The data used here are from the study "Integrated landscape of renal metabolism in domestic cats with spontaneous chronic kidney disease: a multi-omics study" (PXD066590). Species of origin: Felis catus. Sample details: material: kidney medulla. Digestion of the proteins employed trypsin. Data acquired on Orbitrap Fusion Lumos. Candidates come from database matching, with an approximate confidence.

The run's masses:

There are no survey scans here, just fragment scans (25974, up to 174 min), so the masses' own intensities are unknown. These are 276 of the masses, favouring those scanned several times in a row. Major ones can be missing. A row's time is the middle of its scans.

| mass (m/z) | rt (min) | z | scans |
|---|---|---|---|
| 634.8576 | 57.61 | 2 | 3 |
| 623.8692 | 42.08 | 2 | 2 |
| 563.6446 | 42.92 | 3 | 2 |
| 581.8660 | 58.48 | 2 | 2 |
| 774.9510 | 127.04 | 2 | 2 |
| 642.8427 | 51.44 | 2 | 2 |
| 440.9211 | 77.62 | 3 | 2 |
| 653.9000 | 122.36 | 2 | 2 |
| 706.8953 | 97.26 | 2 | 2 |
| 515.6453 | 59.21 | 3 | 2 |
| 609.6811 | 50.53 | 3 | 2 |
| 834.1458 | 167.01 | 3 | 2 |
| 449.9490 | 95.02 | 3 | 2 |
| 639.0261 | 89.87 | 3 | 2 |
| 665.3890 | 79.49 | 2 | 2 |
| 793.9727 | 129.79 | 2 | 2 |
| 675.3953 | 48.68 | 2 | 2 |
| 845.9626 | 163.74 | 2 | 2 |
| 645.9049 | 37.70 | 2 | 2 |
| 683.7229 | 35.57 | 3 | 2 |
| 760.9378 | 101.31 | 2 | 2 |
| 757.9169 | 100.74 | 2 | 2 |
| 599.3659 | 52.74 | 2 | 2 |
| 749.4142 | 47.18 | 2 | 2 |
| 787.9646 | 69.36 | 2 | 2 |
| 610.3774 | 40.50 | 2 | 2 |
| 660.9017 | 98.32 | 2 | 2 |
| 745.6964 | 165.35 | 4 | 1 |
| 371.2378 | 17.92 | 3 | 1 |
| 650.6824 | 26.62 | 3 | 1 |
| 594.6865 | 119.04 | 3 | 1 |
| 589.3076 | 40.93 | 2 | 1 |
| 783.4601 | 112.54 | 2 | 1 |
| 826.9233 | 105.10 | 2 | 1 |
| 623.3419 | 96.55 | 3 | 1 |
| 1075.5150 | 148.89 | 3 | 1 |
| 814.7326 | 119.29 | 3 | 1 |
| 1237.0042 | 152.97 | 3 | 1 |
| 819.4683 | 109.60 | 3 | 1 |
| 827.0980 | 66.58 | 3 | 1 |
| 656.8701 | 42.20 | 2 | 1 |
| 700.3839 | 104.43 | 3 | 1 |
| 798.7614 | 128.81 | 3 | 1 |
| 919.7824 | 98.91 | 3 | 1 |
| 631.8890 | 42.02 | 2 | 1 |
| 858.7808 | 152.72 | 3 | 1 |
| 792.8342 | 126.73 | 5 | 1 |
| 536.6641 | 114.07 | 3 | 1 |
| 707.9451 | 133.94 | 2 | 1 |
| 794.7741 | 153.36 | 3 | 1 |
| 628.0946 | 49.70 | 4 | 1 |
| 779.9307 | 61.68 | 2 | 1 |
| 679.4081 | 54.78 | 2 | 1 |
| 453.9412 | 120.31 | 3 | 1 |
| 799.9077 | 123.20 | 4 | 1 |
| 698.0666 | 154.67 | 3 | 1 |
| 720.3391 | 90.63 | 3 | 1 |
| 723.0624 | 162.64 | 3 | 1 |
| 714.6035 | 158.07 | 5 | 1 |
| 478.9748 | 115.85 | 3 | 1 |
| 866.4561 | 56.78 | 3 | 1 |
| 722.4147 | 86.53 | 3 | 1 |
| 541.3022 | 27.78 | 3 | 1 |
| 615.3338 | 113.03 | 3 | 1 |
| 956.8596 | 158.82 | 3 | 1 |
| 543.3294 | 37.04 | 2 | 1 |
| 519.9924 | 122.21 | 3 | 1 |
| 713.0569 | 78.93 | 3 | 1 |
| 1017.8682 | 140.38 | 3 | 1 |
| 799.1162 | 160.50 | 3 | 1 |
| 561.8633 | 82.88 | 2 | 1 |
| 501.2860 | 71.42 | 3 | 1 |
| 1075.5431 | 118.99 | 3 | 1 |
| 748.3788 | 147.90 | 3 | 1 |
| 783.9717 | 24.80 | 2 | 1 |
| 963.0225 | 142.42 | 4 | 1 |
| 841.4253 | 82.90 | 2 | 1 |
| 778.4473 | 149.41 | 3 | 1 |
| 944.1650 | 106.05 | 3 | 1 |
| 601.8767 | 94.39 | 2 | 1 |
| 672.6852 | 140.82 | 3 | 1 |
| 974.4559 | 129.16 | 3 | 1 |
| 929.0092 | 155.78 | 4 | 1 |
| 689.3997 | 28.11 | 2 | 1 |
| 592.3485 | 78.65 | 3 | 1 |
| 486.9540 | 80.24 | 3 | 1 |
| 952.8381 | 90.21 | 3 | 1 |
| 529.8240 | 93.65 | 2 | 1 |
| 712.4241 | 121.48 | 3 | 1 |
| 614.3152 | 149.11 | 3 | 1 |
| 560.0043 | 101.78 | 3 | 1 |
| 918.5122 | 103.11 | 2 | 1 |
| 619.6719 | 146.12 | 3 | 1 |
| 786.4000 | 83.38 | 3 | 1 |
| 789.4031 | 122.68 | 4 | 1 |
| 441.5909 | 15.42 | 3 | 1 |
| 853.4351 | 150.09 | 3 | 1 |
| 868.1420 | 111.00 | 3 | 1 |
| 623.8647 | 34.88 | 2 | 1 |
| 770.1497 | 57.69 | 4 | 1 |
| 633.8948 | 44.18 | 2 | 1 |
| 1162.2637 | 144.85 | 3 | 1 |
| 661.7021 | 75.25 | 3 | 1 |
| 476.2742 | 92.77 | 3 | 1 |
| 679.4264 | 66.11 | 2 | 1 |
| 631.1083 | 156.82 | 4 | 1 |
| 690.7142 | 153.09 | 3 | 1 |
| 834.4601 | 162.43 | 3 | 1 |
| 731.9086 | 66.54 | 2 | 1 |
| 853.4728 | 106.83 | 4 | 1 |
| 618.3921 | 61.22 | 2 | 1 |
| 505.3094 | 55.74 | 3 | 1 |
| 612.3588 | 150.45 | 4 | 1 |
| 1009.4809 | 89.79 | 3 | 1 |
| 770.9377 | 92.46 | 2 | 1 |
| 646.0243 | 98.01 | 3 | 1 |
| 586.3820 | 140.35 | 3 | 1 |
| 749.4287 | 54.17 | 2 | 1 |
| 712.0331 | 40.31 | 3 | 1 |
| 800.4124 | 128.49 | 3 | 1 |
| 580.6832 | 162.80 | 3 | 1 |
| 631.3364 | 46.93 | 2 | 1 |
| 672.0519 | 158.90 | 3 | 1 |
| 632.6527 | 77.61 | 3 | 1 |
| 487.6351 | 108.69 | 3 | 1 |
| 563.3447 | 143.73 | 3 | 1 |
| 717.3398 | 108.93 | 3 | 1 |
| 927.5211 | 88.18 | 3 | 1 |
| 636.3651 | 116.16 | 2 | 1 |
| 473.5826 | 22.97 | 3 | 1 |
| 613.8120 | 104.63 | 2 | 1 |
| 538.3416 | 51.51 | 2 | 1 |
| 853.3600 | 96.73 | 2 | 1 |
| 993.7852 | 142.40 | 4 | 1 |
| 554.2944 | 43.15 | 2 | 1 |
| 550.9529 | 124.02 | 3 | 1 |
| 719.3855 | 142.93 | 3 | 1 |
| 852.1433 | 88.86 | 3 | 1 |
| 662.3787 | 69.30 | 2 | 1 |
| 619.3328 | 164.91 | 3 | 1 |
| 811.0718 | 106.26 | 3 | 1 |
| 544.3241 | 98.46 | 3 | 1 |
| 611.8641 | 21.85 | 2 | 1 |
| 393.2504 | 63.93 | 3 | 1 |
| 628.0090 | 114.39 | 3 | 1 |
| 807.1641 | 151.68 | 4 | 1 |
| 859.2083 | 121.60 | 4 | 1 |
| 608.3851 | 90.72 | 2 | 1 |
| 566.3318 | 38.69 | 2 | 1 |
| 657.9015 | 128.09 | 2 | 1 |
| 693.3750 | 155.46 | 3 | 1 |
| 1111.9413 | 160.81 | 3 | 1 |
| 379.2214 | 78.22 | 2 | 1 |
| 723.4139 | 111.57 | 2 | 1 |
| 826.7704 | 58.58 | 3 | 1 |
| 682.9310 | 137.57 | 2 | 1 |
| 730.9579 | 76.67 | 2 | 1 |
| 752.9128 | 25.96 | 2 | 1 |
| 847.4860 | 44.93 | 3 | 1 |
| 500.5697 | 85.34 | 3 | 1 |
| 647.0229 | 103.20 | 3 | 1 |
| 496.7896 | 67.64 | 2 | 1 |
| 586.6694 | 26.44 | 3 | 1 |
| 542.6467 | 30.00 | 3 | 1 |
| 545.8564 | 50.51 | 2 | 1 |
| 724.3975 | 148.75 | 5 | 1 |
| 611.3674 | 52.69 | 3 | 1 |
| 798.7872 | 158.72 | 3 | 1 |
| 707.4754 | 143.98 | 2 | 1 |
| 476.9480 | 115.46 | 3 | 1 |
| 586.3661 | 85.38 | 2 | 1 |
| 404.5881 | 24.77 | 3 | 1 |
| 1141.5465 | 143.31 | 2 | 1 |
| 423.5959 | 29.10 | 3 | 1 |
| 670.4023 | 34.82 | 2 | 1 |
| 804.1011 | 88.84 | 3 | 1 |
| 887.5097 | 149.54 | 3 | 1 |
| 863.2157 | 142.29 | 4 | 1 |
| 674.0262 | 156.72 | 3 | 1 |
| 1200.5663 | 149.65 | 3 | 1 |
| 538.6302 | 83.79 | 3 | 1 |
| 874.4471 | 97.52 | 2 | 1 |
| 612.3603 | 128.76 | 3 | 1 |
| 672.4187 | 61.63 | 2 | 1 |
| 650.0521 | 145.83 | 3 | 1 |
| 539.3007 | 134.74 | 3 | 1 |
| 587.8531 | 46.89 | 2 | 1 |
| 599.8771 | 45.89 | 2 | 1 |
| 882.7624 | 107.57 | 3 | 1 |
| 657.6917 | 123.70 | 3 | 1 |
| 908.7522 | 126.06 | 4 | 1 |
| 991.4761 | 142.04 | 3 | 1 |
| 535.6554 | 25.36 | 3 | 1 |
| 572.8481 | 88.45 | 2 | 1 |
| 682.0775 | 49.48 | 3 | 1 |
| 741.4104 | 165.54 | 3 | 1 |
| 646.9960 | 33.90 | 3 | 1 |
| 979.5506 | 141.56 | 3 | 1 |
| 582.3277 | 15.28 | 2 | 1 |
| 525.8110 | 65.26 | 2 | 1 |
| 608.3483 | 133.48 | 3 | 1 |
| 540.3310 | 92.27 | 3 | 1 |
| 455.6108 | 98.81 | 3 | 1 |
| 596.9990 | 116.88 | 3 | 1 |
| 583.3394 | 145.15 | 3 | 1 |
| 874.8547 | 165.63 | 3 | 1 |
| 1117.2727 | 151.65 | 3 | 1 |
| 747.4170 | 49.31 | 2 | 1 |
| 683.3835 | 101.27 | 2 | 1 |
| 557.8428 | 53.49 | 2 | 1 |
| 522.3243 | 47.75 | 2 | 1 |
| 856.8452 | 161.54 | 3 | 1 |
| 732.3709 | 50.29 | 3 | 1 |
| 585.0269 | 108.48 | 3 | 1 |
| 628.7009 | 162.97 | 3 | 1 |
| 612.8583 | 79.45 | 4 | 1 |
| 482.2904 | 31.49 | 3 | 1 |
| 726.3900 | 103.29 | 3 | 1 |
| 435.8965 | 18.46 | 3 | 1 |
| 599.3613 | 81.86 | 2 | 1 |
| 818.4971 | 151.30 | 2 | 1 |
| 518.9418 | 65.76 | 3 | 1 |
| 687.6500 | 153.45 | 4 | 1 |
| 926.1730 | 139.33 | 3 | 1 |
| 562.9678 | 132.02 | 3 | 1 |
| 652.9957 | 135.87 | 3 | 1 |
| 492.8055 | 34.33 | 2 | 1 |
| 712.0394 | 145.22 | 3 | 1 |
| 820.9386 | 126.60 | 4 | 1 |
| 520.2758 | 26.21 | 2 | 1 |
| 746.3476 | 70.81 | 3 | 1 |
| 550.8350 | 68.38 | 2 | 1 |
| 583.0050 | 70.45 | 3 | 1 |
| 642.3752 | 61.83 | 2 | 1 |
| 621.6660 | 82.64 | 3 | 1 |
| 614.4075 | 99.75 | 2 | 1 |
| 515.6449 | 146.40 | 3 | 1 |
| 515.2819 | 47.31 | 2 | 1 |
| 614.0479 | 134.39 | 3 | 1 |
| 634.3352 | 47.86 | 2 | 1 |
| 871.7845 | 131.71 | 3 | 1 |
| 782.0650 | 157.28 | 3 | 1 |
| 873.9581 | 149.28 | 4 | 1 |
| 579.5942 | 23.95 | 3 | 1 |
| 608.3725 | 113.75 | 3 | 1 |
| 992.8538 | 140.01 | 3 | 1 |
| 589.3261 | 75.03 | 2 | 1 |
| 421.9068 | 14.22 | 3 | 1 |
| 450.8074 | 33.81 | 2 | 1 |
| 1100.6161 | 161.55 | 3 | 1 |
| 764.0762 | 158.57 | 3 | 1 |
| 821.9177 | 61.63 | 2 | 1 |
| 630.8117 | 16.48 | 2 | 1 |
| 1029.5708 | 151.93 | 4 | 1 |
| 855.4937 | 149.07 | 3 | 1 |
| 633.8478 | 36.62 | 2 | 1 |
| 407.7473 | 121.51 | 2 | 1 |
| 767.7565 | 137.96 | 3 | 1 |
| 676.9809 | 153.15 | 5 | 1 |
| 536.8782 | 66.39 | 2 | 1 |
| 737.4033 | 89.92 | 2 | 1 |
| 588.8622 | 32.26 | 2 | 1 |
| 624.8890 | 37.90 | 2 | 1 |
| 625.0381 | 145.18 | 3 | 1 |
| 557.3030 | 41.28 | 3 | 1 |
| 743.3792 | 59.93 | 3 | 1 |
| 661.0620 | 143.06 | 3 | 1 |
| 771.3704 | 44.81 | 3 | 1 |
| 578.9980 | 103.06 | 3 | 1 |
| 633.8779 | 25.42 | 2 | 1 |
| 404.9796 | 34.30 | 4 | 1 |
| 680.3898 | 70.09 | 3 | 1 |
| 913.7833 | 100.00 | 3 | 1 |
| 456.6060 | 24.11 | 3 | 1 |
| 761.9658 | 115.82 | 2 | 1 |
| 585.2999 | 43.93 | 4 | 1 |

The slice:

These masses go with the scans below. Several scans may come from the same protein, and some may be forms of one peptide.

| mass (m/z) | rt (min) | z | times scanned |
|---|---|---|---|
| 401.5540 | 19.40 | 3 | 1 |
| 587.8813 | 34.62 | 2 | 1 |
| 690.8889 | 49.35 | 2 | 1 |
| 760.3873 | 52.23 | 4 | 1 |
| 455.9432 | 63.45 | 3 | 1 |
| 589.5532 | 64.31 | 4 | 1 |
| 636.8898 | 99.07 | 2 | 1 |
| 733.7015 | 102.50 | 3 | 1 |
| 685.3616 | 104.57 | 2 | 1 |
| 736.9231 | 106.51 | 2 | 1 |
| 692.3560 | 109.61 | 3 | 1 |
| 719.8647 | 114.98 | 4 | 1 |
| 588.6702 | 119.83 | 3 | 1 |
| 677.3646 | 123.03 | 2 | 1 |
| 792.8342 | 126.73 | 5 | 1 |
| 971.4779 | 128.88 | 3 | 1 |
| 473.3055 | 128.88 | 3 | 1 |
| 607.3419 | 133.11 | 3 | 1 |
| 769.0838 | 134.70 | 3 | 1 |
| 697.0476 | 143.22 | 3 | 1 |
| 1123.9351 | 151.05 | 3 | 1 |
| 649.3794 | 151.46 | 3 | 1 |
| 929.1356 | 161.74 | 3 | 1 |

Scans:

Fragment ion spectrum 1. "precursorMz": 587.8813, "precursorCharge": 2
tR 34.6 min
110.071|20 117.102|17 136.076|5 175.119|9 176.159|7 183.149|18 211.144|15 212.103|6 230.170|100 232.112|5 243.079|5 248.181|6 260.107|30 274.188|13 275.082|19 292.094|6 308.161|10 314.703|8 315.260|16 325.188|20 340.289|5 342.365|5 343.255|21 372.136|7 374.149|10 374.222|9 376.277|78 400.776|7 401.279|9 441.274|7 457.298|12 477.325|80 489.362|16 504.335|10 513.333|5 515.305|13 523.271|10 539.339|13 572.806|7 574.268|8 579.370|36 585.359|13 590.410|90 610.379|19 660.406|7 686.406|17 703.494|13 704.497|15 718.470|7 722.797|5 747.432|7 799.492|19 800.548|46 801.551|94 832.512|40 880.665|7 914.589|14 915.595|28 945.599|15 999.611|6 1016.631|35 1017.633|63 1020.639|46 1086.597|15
Annotation: nothing assigned
Sequences that fit: unassigned

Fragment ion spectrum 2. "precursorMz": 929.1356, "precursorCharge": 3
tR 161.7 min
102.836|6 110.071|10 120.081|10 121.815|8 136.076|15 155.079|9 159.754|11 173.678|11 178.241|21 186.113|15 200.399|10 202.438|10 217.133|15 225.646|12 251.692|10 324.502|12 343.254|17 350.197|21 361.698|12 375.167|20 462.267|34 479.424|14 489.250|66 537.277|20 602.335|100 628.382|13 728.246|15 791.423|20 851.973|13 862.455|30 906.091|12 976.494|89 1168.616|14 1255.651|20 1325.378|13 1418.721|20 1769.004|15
Annotation: 462.27 -> y_4 | 791.42 -> y_7 +LTD | 1168.62 -> y_10 +YTL | 1255.65 -> y_11 +S | 1418.72 -> y_12 +Y | 489.25 -> b_3 +(+229.16)-GSD | 602.34 -> b_4 +I | 862.46 -> b_6 +PY | 976.49 -> b_7 +N | 375.17 -> internal-PYN | 120.08 -> Imm-F | 136.08 -> Imm-Y
Sequences that fit:
1) (+229.16)-GSDIPYNPFFYSYTLLTDSSIR 90%
Protein: X-prolyl aminopeptidase 2 (XPNPEP2, A0ABI7W527)

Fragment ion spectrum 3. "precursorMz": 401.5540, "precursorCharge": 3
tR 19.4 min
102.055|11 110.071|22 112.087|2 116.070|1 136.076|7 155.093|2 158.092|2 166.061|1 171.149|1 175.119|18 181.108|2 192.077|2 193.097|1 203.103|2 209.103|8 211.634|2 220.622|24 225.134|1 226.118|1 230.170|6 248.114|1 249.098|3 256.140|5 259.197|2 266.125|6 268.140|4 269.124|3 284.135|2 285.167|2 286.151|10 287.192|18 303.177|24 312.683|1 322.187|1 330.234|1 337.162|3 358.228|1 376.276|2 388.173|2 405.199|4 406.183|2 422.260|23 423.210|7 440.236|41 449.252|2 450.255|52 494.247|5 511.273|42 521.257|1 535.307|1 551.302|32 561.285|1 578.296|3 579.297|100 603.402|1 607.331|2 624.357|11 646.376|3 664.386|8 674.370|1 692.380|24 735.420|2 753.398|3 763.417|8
Annotation: 175.12 -> y_1 +R | 303.18 -> y_2 +Q | 440.24 -> y_3 +H | 220.62 -> y_3++ | 511.27 -> y_4 +A | 256.14 -> y_4++ | 624.36 -> y_5 +L | 312.68 -> y_5++ | 753.40 -> y_6 +E | 287.19 -> b_1 +(+229.16)-G | 450.26 -> b_2 +Y | 579.30 -> b_3 +E | 692.38 -> b_4 +L | 763.42 -> b_5 +A | 158.09 -> y_1-NH3 | 285.17 -> y_2-H2O | 286.15 -> y_2-NH3 | 423.21 -> y_3-NH3 | 494.25 -> y_4-NH3 | 607.33 -> y_5-NH3 | 561.29 -> b_3-H2O | 674.37 -> b_4-H2O | 259.20 -> a_1 | 422.26 -> a_2 | 551.30 -> a_3 | 664.39 -> a_4 | 735.42 -> a_5 | 181.11 -> internal-AH-CO | 209.10 -> internal-AH | 266.13 -> internal-HQ | 322.19 -> internal-LAH | 337.16 -> internal-AHQ | 102.06 -> Imm-E | 110.07 -> Imm-H | 112.09 -> Imm-R-NH3 | 136.08 -> Imm-Y | 230.17 -> intact tag
Sequences that fit:
1) (+229.16)-GYELAHQR 99%
Protein: Glutathione hydrolase (GGT1, A0ABI7Z0N0)

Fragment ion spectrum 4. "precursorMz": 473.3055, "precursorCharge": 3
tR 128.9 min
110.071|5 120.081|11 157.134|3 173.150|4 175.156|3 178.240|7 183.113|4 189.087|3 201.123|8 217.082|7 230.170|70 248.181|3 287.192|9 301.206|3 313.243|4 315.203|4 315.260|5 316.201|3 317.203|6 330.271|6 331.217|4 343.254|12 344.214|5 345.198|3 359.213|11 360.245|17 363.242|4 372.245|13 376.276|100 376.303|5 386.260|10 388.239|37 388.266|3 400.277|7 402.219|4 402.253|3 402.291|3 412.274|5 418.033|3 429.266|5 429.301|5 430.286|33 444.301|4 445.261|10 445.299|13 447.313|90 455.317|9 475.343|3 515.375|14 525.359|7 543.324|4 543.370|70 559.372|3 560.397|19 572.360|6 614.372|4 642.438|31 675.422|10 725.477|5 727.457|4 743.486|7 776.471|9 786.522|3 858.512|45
Annotation: 376.28 -> y_1 +K(+229.16) | 475.34 -> y_2 +V | 675.42 -> y_4 +AE | 331.22 -> b_1 +(+229.16)-T | 430.29 -> b_2 +V | 543.37 -> b_3 +L | 743.49 -> b_5 +SL | 858.51 -> y_6-NH3 | 429.27 -> y_6-H2O++ | 412.27 -> b_2-H2O | 525.36 -> b_3-H2O | 725.48 -> b_5-H2O | 402.29 -> a_2 | 515.38 -> a_3 | 230.17 -> intact tag
Sequences that fit:
1) (+229.16)-TVLSLAEVK(+229.16) 75%
Protein: PRKR-like endoplasmic reticulum kinase (EIF2AK3, A0ABI7W195), if the peptide is right

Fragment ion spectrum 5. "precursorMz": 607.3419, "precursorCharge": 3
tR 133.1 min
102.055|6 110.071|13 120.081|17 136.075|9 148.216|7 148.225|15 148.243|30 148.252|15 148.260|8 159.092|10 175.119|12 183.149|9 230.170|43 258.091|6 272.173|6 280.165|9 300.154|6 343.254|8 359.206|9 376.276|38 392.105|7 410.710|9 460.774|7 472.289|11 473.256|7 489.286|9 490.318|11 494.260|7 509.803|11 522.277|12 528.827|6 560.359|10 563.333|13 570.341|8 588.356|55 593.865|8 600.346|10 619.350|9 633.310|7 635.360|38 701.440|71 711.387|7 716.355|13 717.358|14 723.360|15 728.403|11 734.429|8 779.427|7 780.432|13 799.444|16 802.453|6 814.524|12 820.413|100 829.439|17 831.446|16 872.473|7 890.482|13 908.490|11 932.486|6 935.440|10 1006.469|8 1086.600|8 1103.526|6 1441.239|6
Annotation: 175.12 -> y_1 +R | 272.17 -> y_2 +P | 472.29 -> y_4 +LS | 600.35 -> y_5 +Q | 728.40 -> y_6 +Q | 799.44 -> y_7 +A | 1086.60 -> y_10 +SSL | 522.28 -> b_2 +(+229.16)-EY | 635.36 -> b_3 +I | 734.43 -> b_4 +V | 908.49 -> b_6 +SS | 711.39 -> y_6-NH3 | 890.48 -> b_6-H2O | 102.06 -> Imm-E | 136.08 -> Imm-Y | 230.17 -> intact tag
Sequences that fit:
1) (+229.16)-EYIVSSLAQQLSPR 99%
Protein: Solute carrier family 17 member 3 (SLC17A3, A0ABI7YF84)

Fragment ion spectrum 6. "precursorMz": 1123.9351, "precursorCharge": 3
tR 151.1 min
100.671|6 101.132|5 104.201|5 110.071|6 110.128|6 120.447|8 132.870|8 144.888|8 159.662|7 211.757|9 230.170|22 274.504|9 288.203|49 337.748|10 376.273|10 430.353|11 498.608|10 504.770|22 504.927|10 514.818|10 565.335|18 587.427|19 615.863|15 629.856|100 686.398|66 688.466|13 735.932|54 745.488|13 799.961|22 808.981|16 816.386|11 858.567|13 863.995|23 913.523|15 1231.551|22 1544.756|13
Annotation: 288.20 -> y_2 +LR | 816.39 -> y_7 | 1231.55 -> y_11 | 1544.76 -> y_14 +LSL | 587.43 -> b_1 +(+229.16)-K(+229.16) | 565.34 -> b_6++ | 629.86 -> b_7++ +E | 686.40 -> b_8++ +L | 735.93 -> b_9++ +V | 799.96 -> b_10++ +Q | 864.00 -> b_11++ +Q | 913.52 -> b_12++ +V | 230.17 -> intact tag
Sequences that fit:
1) (+229.16)-K(+229.16)PSETQELVQQVLSLATQDSDNPDLR 90%
Protein: AP complex subunit beta (AP2B1, A0ABI7YT77)

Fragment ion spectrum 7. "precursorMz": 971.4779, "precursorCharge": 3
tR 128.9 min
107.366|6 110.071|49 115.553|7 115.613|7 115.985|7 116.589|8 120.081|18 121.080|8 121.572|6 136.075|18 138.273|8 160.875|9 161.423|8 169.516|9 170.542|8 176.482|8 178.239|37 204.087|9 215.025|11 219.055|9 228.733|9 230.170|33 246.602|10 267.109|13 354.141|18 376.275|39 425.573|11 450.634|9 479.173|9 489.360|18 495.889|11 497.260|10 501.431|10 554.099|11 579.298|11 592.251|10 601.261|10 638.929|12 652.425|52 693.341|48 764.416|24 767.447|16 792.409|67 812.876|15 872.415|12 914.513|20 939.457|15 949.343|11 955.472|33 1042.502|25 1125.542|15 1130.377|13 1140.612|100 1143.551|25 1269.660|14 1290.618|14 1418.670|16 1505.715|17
Annotation: nothing assigned
Sequences that fit: no confident match

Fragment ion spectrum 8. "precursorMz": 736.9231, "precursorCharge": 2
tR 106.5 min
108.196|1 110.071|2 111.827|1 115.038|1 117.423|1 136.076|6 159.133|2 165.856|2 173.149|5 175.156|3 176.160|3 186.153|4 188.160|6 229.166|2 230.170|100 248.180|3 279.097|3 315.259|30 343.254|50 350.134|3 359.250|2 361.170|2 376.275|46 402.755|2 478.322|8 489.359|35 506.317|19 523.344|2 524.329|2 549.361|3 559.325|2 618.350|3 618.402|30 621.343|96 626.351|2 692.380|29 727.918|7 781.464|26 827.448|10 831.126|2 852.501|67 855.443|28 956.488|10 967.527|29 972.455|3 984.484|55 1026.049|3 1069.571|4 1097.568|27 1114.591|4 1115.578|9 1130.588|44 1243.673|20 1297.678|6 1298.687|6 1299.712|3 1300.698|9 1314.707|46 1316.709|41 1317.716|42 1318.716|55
Annotation: 376.28 -> y_1 +K(+229.16) | 489.36 -> y_2 +L | 618.40 -> y_3 +E | 781.46 -> y_4 +Y | 852.50 -> y_5 +A | 967.53 -> y_6 +D | 1130.59 -> y_7 +Y | 343.25 -> b_1 +(+229.16)-L | 506.32 -> b_2 +Y | 621.34 -> b_3 +D | 692.38 -> b_4 +A | 855.44 -> b_5 +Y | 984.48 -> b_6 +E | 1097.57 -> b_7 +L | 359.25 -> y_1-NH3 | 315.26 -> a_1 | 478.32 -> a_2 | 827.45 -> a_5 | 956.49 -> a_6 | 1069.57 -> a_7 | 727.92 -> prec-H2O++ | 279.10 -> internal-YD | 350.13 -> internal-YDA | 136.08 -> Imm-Y | 230.17 -> intact tag
Sequences that fit:
1) (+229.16)-LYDAYELK(+229.16) 99%
Protein: Annexin (ANXA5, A0ABI7XV86)

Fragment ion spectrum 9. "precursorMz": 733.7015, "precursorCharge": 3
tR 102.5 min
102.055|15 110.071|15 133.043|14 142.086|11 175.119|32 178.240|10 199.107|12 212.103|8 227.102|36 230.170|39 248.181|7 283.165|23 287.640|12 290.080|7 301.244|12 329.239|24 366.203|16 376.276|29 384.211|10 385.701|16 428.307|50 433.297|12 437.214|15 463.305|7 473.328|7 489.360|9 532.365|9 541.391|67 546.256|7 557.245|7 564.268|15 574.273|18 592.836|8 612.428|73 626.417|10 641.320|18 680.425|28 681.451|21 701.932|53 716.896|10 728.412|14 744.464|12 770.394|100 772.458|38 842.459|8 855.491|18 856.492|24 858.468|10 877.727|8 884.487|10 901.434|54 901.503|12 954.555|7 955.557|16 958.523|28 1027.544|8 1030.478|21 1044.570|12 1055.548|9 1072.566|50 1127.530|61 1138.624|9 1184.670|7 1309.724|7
Annotation: 175.12 -> y_1 +R | 437.21 -> y_3 +FD | 574.27 -> y_4 +H | 287.64 -> y_4++ | 770.39 -> y_6 +PV | 385.70 -> y_6++ | 901.43 -> y_7 +M | 1030.48 -> y_8 +E | 1127.53 -> y_9 +P | 564.27 -> y_9++ | 329.24 -> b_1 +(+229.16)-V | 428.31 -> b_2 +V | 541.39 -> b_3 +I | 612.43 -> b_4 +A | 772.46 -> b_5 +C(+57.02) | 901.50 -> b_6 +E | 958.52 -> b_7 +G | 1072.57 -> b_8 +N | 557.25 -> y_4-NH3 | 1055.55 -> b_8-NH3 | 301.24 -> a_1 | 744.46 -> a_5 | 1044.57 -> a_8 | 199.11 -> internal-PE-CO | 212.10 -> internal-NP | 227.10 -> internal-PE | 290.08 -> internal-C(+57.02)E | 102.06 -> Imm-E | 110.07 -> Imm-H | 133.04 -> Imm-C(cam) | 230.17 -> intact tag
Sequences that fit:
1) (+229.16)-VVIAC(+57.02)EGNPEMPVHFDR 99%
Protein: Ribonuclease 4 (RNASE4, A0ABI7XWQ2)

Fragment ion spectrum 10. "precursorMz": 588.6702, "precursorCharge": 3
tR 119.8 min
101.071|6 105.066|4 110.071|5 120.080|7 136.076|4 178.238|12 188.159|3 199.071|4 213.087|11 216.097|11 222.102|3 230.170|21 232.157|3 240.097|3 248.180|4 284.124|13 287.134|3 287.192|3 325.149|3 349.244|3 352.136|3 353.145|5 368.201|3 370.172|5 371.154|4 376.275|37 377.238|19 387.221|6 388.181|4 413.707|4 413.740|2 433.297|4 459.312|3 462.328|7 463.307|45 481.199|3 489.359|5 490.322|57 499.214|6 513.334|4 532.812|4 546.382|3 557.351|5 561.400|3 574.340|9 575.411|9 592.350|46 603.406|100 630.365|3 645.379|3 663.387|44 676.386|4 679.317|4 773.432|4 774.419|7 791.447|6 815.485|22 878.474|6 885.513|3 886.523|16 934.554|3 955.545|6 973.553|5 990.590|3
Annotation: 376.28 -> y_1 +K(+229.16) | 463.31 -> y_2 +S | 232.16 -> y_2++ | 592.35 -> y_3 +E | 663.39 -> y_4 +A | 791.45 -> y_5 +Q | 878.47 -> y_6 +S | 377.24 -> b_1 +(+229.16)-F | 490.32 -> b_2 +L | 603.41 -> b_3 +I | 815.49 -> b_5 +PN(+0.98) | 886.52 -> b_6 +A | 973.55 -> b_7 +S | 574.34 -> y_3-H2O | 645.38 -> y_4-H2O | 773.43 -> y_5-H2O | 774.42 -> y_5-NH3 | 387.22 -> y_5-H2O++ | 955.55 -> b_7-H2O | 349.24 -> a_1 | 462.33 -> a_2 | 575.41 -> a_3 | 213.09 -> internal-PN(+0.98) | 216.10 -> internal-SQ | 284.12 -> internal-PN(+0.98)A | 287.13 -> internal-ASQ | 371.15 -> internal-PN(+0.98)AS | 499.21 -> internal-PN(+0.98)ASQ | 101.07 -> Imm-Q | 120.08 -> Imm-F | 230.17 -> intact tag
Sequences that fit:
1) (+229.16)-FLIPN(+0.98)ASQAESK(+229.16) 98%
Protein: 14-3-3 domain-containing protein (YWHAZ, A0ABI7YZZ8)

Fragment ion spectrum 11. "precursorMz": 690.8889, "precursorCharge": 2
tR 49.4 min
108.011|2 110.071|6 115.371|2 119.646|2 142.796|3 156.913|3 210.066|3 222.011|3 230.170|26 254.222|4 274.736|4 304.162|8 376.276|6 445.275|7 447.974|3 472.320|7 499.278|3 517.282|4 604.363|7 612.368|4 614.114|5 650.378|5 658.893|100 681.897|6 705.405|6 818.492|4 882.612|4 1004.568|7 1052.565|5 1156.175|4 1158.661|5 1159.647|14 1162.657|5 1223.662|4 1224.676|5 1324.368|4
Annotation: 376.28 -> y_1 +K(+229.16) | 604.36 -> y_4 +NGG | 705.41 -> y_5 +T | 818.49 -> y_6 +I | 1004.57 -> y_7 +W | 612.37 -> b_3-CH4SO | 658.89 -> prec-CH4SO++ | 681.90 -> prec-H2O++ | 230.17 -> intact tag
Sequences that fit:
1) (+229.16)-M(+15.99)WITNGGK(+229.16) 90%
Protein: Medium-chain specific acyl-CoA dehydrogenase, mitochondrial (ALDH1A3, A0ABI7Y1A1)

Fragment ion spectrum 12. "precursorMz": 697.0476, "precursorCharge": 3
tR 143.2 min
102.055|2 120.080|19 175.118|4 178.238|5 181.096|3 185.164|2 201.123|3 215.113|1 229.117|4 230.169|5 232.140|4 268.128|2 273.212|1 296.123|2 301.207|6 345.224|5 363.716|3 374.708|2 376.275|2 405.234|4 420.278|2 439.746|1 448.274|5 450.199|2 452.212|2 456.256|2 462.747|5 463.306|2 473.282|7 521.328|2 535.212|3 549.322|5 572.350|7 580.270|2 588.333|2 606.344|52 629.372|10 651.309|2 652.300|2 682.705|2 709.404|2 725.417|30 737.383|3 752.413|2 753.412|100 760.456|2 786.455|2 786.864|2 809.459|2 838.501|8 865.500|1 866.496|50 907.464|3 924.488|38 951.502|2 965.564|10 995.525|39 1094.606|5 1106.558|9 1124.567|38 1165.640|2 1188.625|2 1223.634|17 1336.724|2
Annotation: 175.12 -> y_1 +R | 232.14 -> y_2 +G | 345.22 -> y_3 +I | 473.28 -> y_4 +Q | 572.35 -> y_5 +V | 629.37 -> y_6 +G | 363.72 -> y_7++ +P | 809.46 -> y_8 +T(-18.01) | 405.23 -> y_8++ | 924.49 -> y_9 +D | 462.75 -> y_9++ | 995.53 -> y_10 +A | 1124.57 -> y_11 +E | 1223.63 -> y_12 +V | 1336.72 -> y_13 +I | 301.21 -> b_1 +(+229.16)-A | 448.27 -> b_2 +F | 549.32 -> b_3 +T | 606.34 -> b_4 +G | 753.41 -> b_5 +F | 866.50 -> b_6 +I | 965.56 -> b_7 +V | 1094.61 -> b_8 +E | 1165.64 -> b_9 +A | 215.11 -> y_2-NH3 | 456.26 -> y_4-NH3 | 709.40 -> y_7-NH3 | 907.46 -> y_9-NH3 | 1106.56 -> y_11-H2O | 588.33 -> b_4-H2O | 273.21 -> a_1 | 420.28 -> a_2 | 521.33 -> a_3 | 725.42 -> a_5 | 838.50 -> a_6 | 181.10 -> internal-T(-18.01)P | 201.12 -> internal-VE-CO | 229.12 -> internal-VE | 296.12 -> internal-DT(-18.01)P | 102.06 -> Imm-E | 120.08 -> Imm-F | 230.17 -> intact tag
Sequences that fit:
1) (+229.16)-AFTGFIVEADT(-18.01)PGVQIGR 90%
Protein: Medium-chain specific acyl-CoA dehydrogenase, mitochondrial (ALDH1A3, A0ABI7Y1A1)

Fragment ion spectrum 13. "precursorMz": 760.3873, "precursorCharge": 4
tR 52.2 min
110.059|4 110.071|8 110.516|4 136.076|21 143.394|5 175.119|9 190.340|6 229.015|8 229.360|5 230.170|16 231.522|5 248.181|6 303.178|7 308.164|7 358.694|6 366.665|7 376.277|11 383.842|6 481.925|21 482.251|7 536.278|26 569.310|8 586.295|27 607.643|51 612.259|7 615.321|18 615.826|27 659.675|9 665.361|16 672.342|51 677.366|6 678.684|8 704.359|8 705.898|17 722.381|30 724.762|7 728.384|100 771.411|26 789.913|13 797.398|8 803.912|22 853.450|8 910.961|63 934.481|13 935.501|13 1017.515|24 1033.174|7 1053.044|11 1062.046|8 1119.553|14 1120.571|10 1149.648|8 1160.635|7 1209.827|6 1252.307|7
Annotation: 175.12 -> y_1 +R | 615.32 -> y_5 | 308.16 -> y_5++ | 672.34 -> y_6 +G | 771.41 -> y_7 +V | 934.48 -> y_8 +Y | 1119.55 -> y_11 +GGA | 615.83 -> b_8++ | 665.36 -> b_9++ +V | 722.38 -> b_10++ +N | 481.93 -> b_10+++ | 803.91 -> b_11++ +Y | 536.28 -> b_11+++ | 853.45 -> b_12++ +V | 910.96 -> b_13++ +D | 607.64 -> b_13+++ | 659.68 -> b_15+++ +VG | 1017.52 -> b_16++ +G | 678.68 -> b_16+++ | 1053.04 -> b_17++ +A | 110.07 -> Imm-H | 136.08 -> Imm-Y | 230.17 -> intact tag
Sequences that fit:
1) (+229.16)-TYTVRNEHVNYVDVGGAYVGPTQNR 99%
Protein: Amine oxidase (MAOA, A0ABI7VU70)

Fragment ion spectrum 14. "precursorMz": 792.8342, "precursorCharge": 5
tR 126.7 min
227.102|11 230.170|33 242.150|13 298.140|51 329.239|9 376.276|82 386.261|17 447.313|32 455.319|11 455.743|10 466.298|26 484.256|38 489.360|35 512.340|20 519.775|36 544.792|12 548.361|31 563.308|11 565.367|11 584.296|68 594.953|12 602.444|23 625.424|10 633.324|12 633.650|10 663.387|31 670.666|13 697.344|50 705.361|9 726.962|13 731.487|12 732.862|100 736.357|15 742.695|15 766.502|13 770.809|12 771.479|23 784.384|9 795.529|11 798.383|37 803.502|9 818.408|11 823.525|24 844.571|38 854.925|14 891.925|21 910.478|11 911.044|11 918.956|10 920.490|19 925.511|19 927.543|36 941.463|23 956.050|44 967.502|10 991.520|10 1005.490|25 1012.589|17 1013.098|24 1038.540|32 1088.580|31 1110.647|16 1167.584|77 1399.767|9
Annotation: 376.28 -> y_1 +K(+229.16) | 447.31 -> y_2 +A | 548.36 -> y_3 +T | 663.39 -> y_4 +D | 920.49 -> y_7 +GAE | 991.52 -> y_8 +A | 1088.58 -> y_9 +P | 544.79 -> y_9++ | 1399.77 -> y_12 +PTL | 927.54 -> y_14++ +PK(+229.16) | 956.05 -> y_15++ +G | 1012.59 -> y_16++ +L | 329.24 -> b_1 +(+229.16)-V | 466.30 -> b_2 +H | 565.37 -> b_3 +V | 910.48 -> b_6 +SEE | 455.74 -> b_6++ | 967.50 -> b_7 +G | 484.26 -> b_7++ | 1038.54 -> b_8 +A | 519.78 -> b_8++ | 1167.58 -> b_9 +E | 584.30 -> b_9++ | 697.34 -> b_11++ +PE | 732.86 -> b_12++ +A | 798.38 -> b_13++ +M | 854.93 -> b_14++ +L | 918.96 -> b_15++ +Q | 227.10 -> internal-EP | 242.15 -> internal-LQ | 298.14 -> internal-AEP | 455.32 -> internal-PK(+229.16) | 512.34 -> internal-GPK(+229.16) | 625.42 -> internal-LGPK(+229.16) | 766.50 -> internal-PK(+229.16)PTL | 230.17 -> intact tag | 1013.10 -> y_16++ iso1
Sequences that fit:
1) (+229.16)-VHVSEEGAEPEAMLQVLGPK(+229.16)PTLPAGAEDTAK(+229.16) as its M+1 isotope 90%
Protein: Gelsolin (GSN, A0ABI7X3H6)

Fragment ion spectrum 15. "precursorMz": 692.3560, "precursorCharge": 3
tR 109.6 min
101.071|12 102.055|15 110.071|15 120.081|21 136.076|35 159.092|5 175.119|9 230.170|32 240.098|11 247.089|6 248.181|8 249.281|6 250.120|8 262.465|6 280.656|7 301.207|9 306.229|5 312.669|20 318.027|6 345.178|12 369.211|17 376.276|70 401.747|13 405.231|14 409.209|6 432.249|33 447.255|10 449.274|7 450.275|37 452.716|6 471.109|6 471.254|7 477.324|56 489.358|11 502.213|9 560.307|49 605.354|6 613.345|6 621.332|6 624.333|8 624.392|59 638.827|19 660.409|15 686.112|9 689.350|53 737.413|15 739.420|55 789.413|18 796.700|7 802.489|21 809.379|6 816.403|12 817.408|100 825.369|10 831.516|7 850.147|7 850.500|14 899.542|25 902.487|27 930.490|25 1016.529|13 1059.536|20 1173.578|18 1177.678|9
Annotation: 376.28 -> y_1 +K(+229.16) | 477.32 -> y_2 +T | 624.39 -> y_3 +F | 739.42 -> y_4 +D | 902.49 -> y_5 +Y | 1016.53 -> y_6 +N | 301.21 -> b_1 +(+229.16)-A | 432.25 -> b_2 +M | 560.31 -> b_3 +Q | 689.35 -> b_4 +E | 817.41 -> b_5 +Q | 930.49 -> b_6 +L | 1059.54 -> b_7 +E | 1173.58 -> b_8 +N | 789.41 -> a_5 | 101.07 -> Imm-Q | 102.06 -> Imm-E | 120.08 -> Imm-F | 136.08 -> Imm-Y | 230.17 -> intact tag
Sequences that fit:
1) (+229.16)-AMQEQLENYDFTK(+229.16) 99%
Protein: EH domain containing 4 (EHD4, A0ABI7XMM9)
Probably mixed in: (+229.16)-HEQILVLDPPTDLK(+229.16), 3+, precursor 692.74. Ions: 489.36 -> y_2 | 624.33 -> b_3 | 737.41 -> b_4 | 802.49 -> y_5 | 850.50 -> b_5 | 899.54 -> y_6 | 1177.68 -> b_8

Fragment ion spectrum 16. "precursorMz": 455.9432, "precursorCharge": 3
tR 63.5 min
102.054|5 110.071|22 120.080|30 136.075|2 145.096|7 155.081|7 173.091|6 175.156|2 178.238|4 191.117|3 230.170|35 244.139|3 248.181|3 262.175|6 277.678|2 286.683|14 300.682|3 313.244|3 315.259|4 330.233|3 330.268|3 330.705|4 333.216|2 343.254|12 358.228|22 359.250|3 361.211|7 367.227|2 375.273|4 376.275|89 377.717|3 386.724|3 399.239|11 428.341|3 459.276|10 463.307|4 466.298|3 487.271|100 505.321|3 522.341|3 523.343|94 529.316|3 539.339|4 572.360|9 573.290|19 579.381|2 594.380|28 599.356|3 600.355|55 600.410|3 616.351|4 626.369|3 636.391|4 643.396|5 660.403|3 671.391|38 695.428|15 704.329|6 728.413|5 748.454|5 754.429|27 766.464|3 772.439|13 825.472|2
Annotation: 376.28 -> y_1 +K(+229.16) | 523.34 -> y_2 +F | 262.18 -> y_2++ | 594.38 -> y_3 +A | 695.43 -> y_4 +T | 766.46 -> y_5 +A | 358.23 -> b_1 +(+229.16)-Q | 487.27 -> b_2 +E | 600.36 -> b_3 +I | 671.39 -> b_4 +A | 772.44 -> b_5 +T | 359.25 -> y_1-NH3 | 748.45 -> y_5-H2O | 754.43 -> b_5-H2O | 825.47 -> b_6-H2O | 330.23 -> a_1 | 459.28 -> a_2 | 572.36 -> a_3 | 643.40 -> a_4 | 145.10 -> internal-AT-CO | 155.08 -> internal-AT-H2O | 173.09 -> internal-AT | 102.05 -> Imm-E | 120.08 -> Imm-F | 230.17 -> intact tag
Sequences that fit:
1) (+229.16)-QEIATAFK(+229.16) 99%
Protein: Annexin (ANXA5, A0ABI7XV86)

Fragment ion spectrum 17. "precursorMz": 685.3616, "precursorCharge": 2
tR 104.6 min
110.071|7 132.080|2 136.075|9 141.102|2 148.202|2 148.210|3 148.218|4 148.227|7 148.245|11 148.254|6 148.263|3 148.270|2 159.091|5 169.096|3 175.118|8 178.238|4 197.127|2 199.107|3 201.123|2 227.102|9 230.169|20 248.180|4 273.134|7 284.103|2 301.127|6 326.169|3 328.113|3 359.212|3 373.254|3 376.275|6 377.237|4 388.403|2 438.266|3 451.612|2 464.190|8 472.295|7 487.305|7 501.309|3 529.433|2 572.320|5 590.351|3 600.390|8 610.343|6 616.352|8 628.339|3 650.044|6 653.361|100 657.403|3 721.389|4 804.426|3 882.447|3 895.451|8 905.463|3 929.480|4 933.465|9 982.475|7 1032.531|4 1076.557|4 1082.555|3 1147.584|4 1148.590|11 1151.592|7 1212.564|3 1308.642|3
Annotation: 175.12 -> y_1 +R | 373.25 -> y_3 +VV | 377.24 -> b_1 +(+229.16)-F | 590.35 -> b_3 +VN | 721.39 -> b_4 +M | 929.48 -> y_8-CH4SO | 804.43 -> b_5-CH4SO | 933.47 -> b_6-CH4SO | 1032.53 -> b_7-CH4SO | 653.36 -> prec-CH4SO++ | 230.17 -> intact tag
Sequences that fit:
1) (+229.16)-FVNMM(+15.99)EVVR 85%
Protein: Glutathione hydrolase (GGT1, A0ABI7Z0N0)

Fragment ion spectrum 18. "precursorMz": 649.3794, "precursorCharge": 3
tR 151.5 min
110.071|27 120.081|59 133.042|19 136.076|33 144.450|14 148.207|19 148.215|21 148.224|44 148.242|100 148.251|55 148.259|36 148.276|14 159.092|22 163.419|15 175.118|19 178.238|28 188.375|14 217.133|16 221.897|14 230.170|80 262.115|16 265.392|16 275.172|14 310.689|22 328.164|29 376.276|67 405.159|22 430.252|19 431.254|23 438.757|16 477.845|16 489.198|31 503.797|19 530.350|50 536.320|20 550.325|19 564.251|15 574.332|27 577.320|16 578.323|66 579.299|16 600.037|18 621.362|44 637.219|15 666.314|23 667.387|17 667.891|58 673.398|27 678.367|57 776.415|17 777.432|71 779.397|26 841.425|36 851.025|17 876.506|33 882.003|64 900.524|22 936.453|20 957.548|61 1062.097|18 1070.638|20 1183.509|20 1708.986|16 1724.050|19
Annotation: 175.12 -> y_1 +R | 574.33 -> y_6 | 673.40 -> y_7 +V | 900.52 -> y_10 +GGI | 957.55 -> y_11 +G | 1070.64 -> y_12 +I | 579.30 -> b_3 +(+229.16)-SFD | 678.37 -> b_4 +V | 777.43 -> b_5 +V | 876.51 -> b_6 +V | 120.08 -> Imm-F | 230.17 -> intact tag
Sequences that fit:
1) (+229.16)-SFDVVVIGGGIVGLASAR 99%
Protein: L-2-hydroxyglutarate dehydrogenase, mitochondrial (L2HGDH, A0ABI7WK43)

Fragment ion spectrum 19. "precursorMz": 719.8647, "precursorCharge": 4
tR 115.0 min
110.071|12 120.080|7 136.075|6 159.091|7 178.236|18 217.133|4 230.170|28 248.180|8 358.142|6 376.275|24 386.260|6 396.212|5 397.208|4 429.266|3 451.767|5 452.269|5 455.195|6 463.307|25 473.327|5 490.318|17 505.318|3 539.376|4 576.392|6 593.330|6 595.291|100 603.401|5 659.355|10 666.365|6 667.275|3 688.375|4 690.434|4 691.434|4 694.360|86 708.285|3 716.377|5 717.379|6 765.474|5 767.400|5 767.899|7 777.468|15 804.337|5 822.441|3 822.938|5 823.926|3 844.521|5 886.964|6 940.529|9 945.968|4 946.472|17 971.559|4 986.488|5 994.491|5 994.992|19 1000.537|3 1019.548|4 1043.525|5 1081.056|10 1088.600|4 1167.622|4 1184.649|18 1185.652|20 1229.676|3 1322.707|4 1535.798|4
Annotation: nothing assigned
Sequences that fit: none found

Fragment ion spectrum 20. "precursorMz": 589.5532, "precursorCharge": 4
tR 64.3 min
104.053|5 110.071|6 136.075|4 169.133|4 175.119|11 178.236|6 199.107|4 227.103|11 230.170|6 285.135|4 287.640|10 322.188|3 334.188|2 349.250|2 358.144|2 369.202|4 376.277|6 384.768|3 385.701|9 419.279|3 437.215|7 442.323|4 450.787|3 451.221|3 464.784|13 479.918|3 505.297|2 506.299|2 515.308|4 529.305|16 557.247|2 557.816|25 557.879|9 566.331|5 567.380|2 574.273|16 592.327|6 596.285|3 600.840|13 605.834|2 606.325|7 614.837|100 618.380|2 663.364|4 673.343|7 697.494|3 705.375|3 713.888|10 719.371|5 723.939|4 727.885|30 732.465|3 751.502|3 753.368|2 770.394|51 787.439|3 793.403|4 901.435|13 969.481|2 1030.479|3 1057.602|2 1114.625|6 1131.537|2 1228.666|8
Relative to scan 9, this peptide measures about 156.10 Da heavier. Recurring here: that scan's y_1, y_3, y_4, y_4++, y_6, y_6++, y_7 and y_8. Shifted by that mass: that scan's b_3 to 697.49 (b_4 here), b_6 to 1057.60 (b_7 here), b_7 to 1114.63 (b_8 here), b_8 to 1228.67 (b_9 here).
Annotation: 175.12 -> y_1 +R | 437.22 -> y_3 +FD | 574.27 -> y_4 +H | 287.64 -> y_4++ | 673.34 -> y_5 +V | 770.39 -> y_6 +P | 385.70 -> y_6++ | 901.44 -> y_7 +M | 451.22 -> y_7++ | 1030.48 -> y_8 +E | 697.49 -> b_4 | 349.25 -> b_4++ | 384.77 -> b_5++ +A | 464.78 -> b_6++ +C(+57.02) | 1057.60 -> b_7 +E | 529.31 -> b_7++ | 1114.63 -> b_8 +G | 557.82 -> b_8++ | 1228.67 -> b_9 +N | 614.84 -> b_9++ | 663.36 -> b_10++ +P | 727.89 -> b_11++ +E | 793.40 -> b_12++ +M | 557.25 -> y_4-NH3 | 753.37 -> y_6-NH3 | 567.38 -> b_3-NH3 | 751.50 -> b_5-NH3 | 605.83 -> b_9-H2O++ | 606.33 -> b_9-NH3++ | 719.37 -> b_11-NH3++ | 199.11 -> internal-PE-CO | 227.10 -> internal-PE | 285.14 -> internal-HF | 334.19 -> internal-PVH | 358.14 -> internal-PEM | 596.29 -> internal-PVHFD | 104.05 -> Imm-M | 110.07 -> Imm-H | 230.17 -> intact tag
Sequences that fit:
1) (+229.16)-RVVIAC(+57.02)EGNPEMPVHFDR 99%
Protein: Ribonuclease 4 (RNASE4, A0ABI7XWQ2)

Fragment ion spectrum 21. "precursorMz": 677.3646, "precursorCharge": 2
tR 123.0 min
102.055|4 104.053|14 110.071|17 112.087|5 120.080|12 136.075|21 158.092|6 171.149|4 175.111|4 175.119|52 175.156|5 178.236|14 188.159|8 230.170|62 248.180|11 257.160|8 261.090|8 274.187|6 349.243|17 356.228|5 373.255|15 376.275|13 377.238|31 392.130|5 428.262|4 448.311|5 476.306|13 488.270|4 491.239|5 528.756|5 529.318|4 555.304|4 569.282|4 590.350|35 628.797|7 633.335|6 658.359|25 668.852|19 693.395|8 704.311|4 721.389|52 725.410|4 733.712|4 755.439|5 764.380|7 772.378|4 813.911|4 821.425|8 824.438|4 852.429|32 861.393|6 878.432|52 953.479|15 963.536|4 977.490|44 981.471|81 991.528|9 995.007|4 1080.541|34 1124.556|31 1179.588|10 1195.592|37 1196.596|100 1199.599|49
Relative to scan 17, the neutral mass is about 15.99 Da lighter. Recurring here: scan 17's b_1, b_3, b_4, y_1 and y_3.
Annotation: 175.12 -> y_1 +R | 274.19 -> y_2 +V | 373.26 -> y_3 +V | 633.34 -> y_5 +ME | 764.38 -> y_6 +M | 977.49 -> y_8 +VN | 377.24 -> b_1 +(+229.16)-F | 476.31 -> b_2 +V | 590.35 -> b_3 +N | 721.39 -> b_4 +M | 852.43 -> b_5 +M | 981.47 -> b_6 +E | 1080.54 -> b_7 +V | 158.09 -> y_1-NH3 | 257.16 -> y_2-NH3 | 356.23 -> y_3-NH3 | 861.39 -> y_7-NH3 | 349.24 -> a_1 | 448.31 -> a_2 | 693.40 -> a_4 | 824.44 -> a_5 | 953.48 -> a_6 | 668.85 -> prec-NH3++ | 261.09 -> internal-ME | 392.13 -> internal-MME | 102.06 -> Imm-E | 104.05 -> Imm-M | 112.09 -> Imm-R-NH3 | 120.08 -> Imm-F | 230.17 -> intact tag
Sequences that fit:
1) (+229.16)-FVNMMEVVR 99%
Protein: Glutathione hydrolase (GGT1, A0ABI7Z0N0)

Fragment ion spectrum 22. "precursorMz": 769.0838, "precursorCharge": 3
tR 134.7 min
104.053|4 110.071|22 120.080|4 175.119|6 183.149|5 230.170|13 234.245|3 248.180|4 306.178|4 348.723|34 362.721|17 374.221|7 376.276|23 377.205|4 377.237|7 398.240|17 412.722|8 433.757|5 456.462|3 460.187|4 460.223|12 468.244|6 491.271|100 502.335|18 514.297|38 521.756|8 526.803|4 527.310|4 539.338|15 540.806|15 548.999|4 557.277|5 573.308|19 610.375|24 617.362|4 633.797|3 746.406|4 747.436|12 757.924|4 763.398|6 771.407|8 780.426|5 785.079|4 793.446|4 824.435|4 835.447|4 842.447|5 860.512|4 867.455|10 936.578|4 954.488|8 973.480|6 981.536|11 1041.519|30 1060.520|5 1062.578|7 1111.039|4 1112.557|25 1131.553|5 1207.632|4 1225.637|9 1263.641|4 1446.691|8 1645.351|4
Annotation: 175.12 -> y_1 +R | 502.34 -> y_4 +LTI | 617.36 -> y_5 +D | 780.43 -> y_6 +Y | 867.46 -> y_7 +S | 954.49 -> y_8 +S | 1041.52 -> y_9 +S | 1112.56 -> y_10 +A | 1225.64 -> y_11 +L | 377.24 -> b_1 +(+229.16)-F | 514.30 -> b_2 +H | 306.18 -> b_3++ +P | 362.72 -> b_4++ +L | 398.24 -> b_5++ +A | 433.76 -> b_6++ +A | 981.54 -> b_7 +D | 491.27 -> b_7++ | 540.81 -> b_8++ +V | 1207.63 -> y_11-H2O | 468.24 -> internal-PLAAD | 110.07 -> Imm-H | 120.08 -> Imm-F | 230.17 -> intact tag
Sequences that fit:
1) (+229.16)-FHPLAADVLASSSYDLTIR 99%
Protein: Coronin (LOC101093982, A0ABI7WHQ9)

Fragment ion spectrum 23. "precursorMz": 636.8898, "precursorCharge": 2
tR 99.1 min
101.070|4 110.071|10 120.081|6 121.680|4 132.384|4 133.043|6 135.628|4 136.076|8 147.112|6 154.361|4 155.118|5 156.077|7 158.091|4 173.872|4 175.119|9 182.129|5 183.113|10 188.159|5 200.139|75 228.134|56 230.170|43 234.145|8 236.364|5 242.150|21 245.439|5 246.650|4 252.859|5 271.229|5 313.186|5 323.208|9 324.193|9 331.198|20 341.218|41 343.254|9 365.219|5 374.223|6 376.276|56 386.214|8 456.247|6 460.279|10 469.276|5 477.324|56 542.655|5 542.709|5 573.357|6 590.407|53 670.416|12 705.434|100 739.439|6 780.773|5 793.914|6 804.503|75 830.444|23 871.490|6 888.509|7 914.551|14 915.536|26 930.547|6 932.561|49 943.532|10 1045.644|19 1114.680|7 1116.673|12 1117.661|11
Annotation: 376.28 -> y_1 +K(+229.16) | 477.32 -> y_2 +T | 590.41 -> y_3 +L | 705.43 -> y_4 +D | 804.50 -> y_5 +V | 932.56 -> y_6 +Q | 1045.64 -> y_7 +L | 228.13 -> b_2 +NL | 341.22 -> b_3 +L | 469.28 -> b_4 +Q | 914.55 -> y_6-H2O | 915.54 -> y_6-NH3 | 323.21 -> b_3-H2O | 324.19 -> b_3-NH3 | 200.14 -> a_2 | 242.15 -> internal-LQ | 456.25 -> internal-LQVD | 101.07 -> Imm-Q | 230.17 -> intact tag
Sequences that fit:
1) NLLQVDLTK(+229.16) 99%
Protein: cAMP-dependent protein kinase catalytic subunit alpha (PRKACA, A0ABI8AT58)

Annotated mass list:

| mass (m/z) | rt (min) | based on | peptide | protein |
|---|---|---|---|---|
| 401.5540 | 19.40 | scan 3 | (+229.16)-GYELAHQR | GGT1 |
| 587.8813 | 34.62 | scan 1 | unassigned | - |
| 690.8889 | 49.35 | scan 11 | (+229.16)-M(+15.99)WITNGGK(+229.16) | ALDH1A3 |
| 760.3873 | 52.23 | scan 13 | (+229.16)-TYTVRNEHVNYVDVGGAYVGPTQNR | MAOA |
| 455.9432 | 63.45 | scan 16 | (+229.16)-QEIATAFK(+229.16) | ANXA5 |
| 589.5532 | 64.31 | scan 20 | (+229.16)-RVVIAC(+57.02)EGNPEMPVHFDR | RNASE4 |
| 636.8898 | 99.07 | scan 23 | NLLQVDLTK(+229.16) | PRKACA |
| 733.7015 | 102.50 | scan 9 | (+229.16)-VVIAC(+57.02)EGNPEMPVHFDR | RNASE4 |
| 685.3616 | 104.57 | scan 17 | (+229.16)-FVNMM(+15.99)EVVR | GGT1 |
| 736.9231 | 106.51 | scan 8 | (+229.16)-LYDAYELK(+229.16) | ANXA5 |
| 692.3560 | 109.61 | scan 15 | (+229.16)-AMQEQLENYDFTK(+229.16) | EHD4 |
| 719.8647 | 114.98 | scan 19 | unassigned | - |
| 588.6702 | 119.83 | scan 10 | (+229.16)-FLIPN(+0.98)ASQAESK(+229.16) | YWHAZ |
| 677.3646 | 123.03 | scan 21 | (+229.16)-FVNMMEVVR | GGT1 |
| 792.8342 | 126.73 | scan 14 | (+229.16)-VHVSEEGAEPEAMLQVLGPK(+229.16)PTLPAGAEDTAK(+229.16) as its M+1 isotope | GSN |
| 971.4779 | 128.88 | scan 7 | unassigned | - |
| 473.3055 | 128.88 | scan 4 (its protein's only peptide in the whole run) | (+229.16)-TVLSLAEVK(+229.16) (uncertain) | EIF2AK3, if the peptide is right (rests on one peptide) |
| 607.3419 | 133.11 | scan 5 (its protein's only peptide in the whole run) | (+229.16)-EYIVSSLAQQLSPR | SLC17A3 (rests on one peptide) |
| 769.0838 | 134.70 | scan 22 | (+229.16)-FHPLAADVLASSSYDLTIR | Coronin (A0ABI7WHQ9) |
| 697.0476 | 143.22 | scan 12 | (+229.16)-AFTGFIVEADT(-18.01)PGVQIGR | ALDH1A3 |
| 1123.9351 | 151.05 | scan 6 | (+229.16)-K(+229.16)PSETQELVQQVLSLATQDSDNPDLR | AP2B1 |
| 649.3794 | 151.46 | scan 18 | (+229.16)-SFDVVVIGGGIVGLASAR | L2HGDH |
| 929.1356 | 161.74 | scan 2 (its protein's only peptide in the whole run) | (+229.16)-GSDIPYNPFFYSYTLLTDSSIR | XPNPEP2 (rests on one peptide) |

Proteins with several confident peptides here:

- Scans 3, 17 and 21: 2 peptides of Glutathione hydrolase (GGT1, A0ABI7Z0N0). These scans cover residues 139-146 and 334-342 of its 568 residues.
- Scans 8 and 16: 2 peptides of Annexin (ANXA5, A0ABI7XV86). These scans cover residues 53-60 and 92-99 of its 323 residues.
- Scans 9 and 20: 2 peptides of Ribonuclease 4 (RNASE4, A0ABI7XWQ2). These scans cover residues 128-145 of its 145 residues.
- Scans 11 and 12: 2 peptides of Medium-chain specific acyl-CoA dehydrogenase, mitochondrial (ALDH1A3, A0ABI7Y1A1). These scans cover residues 250-257 and 278-295 of its 481 residues.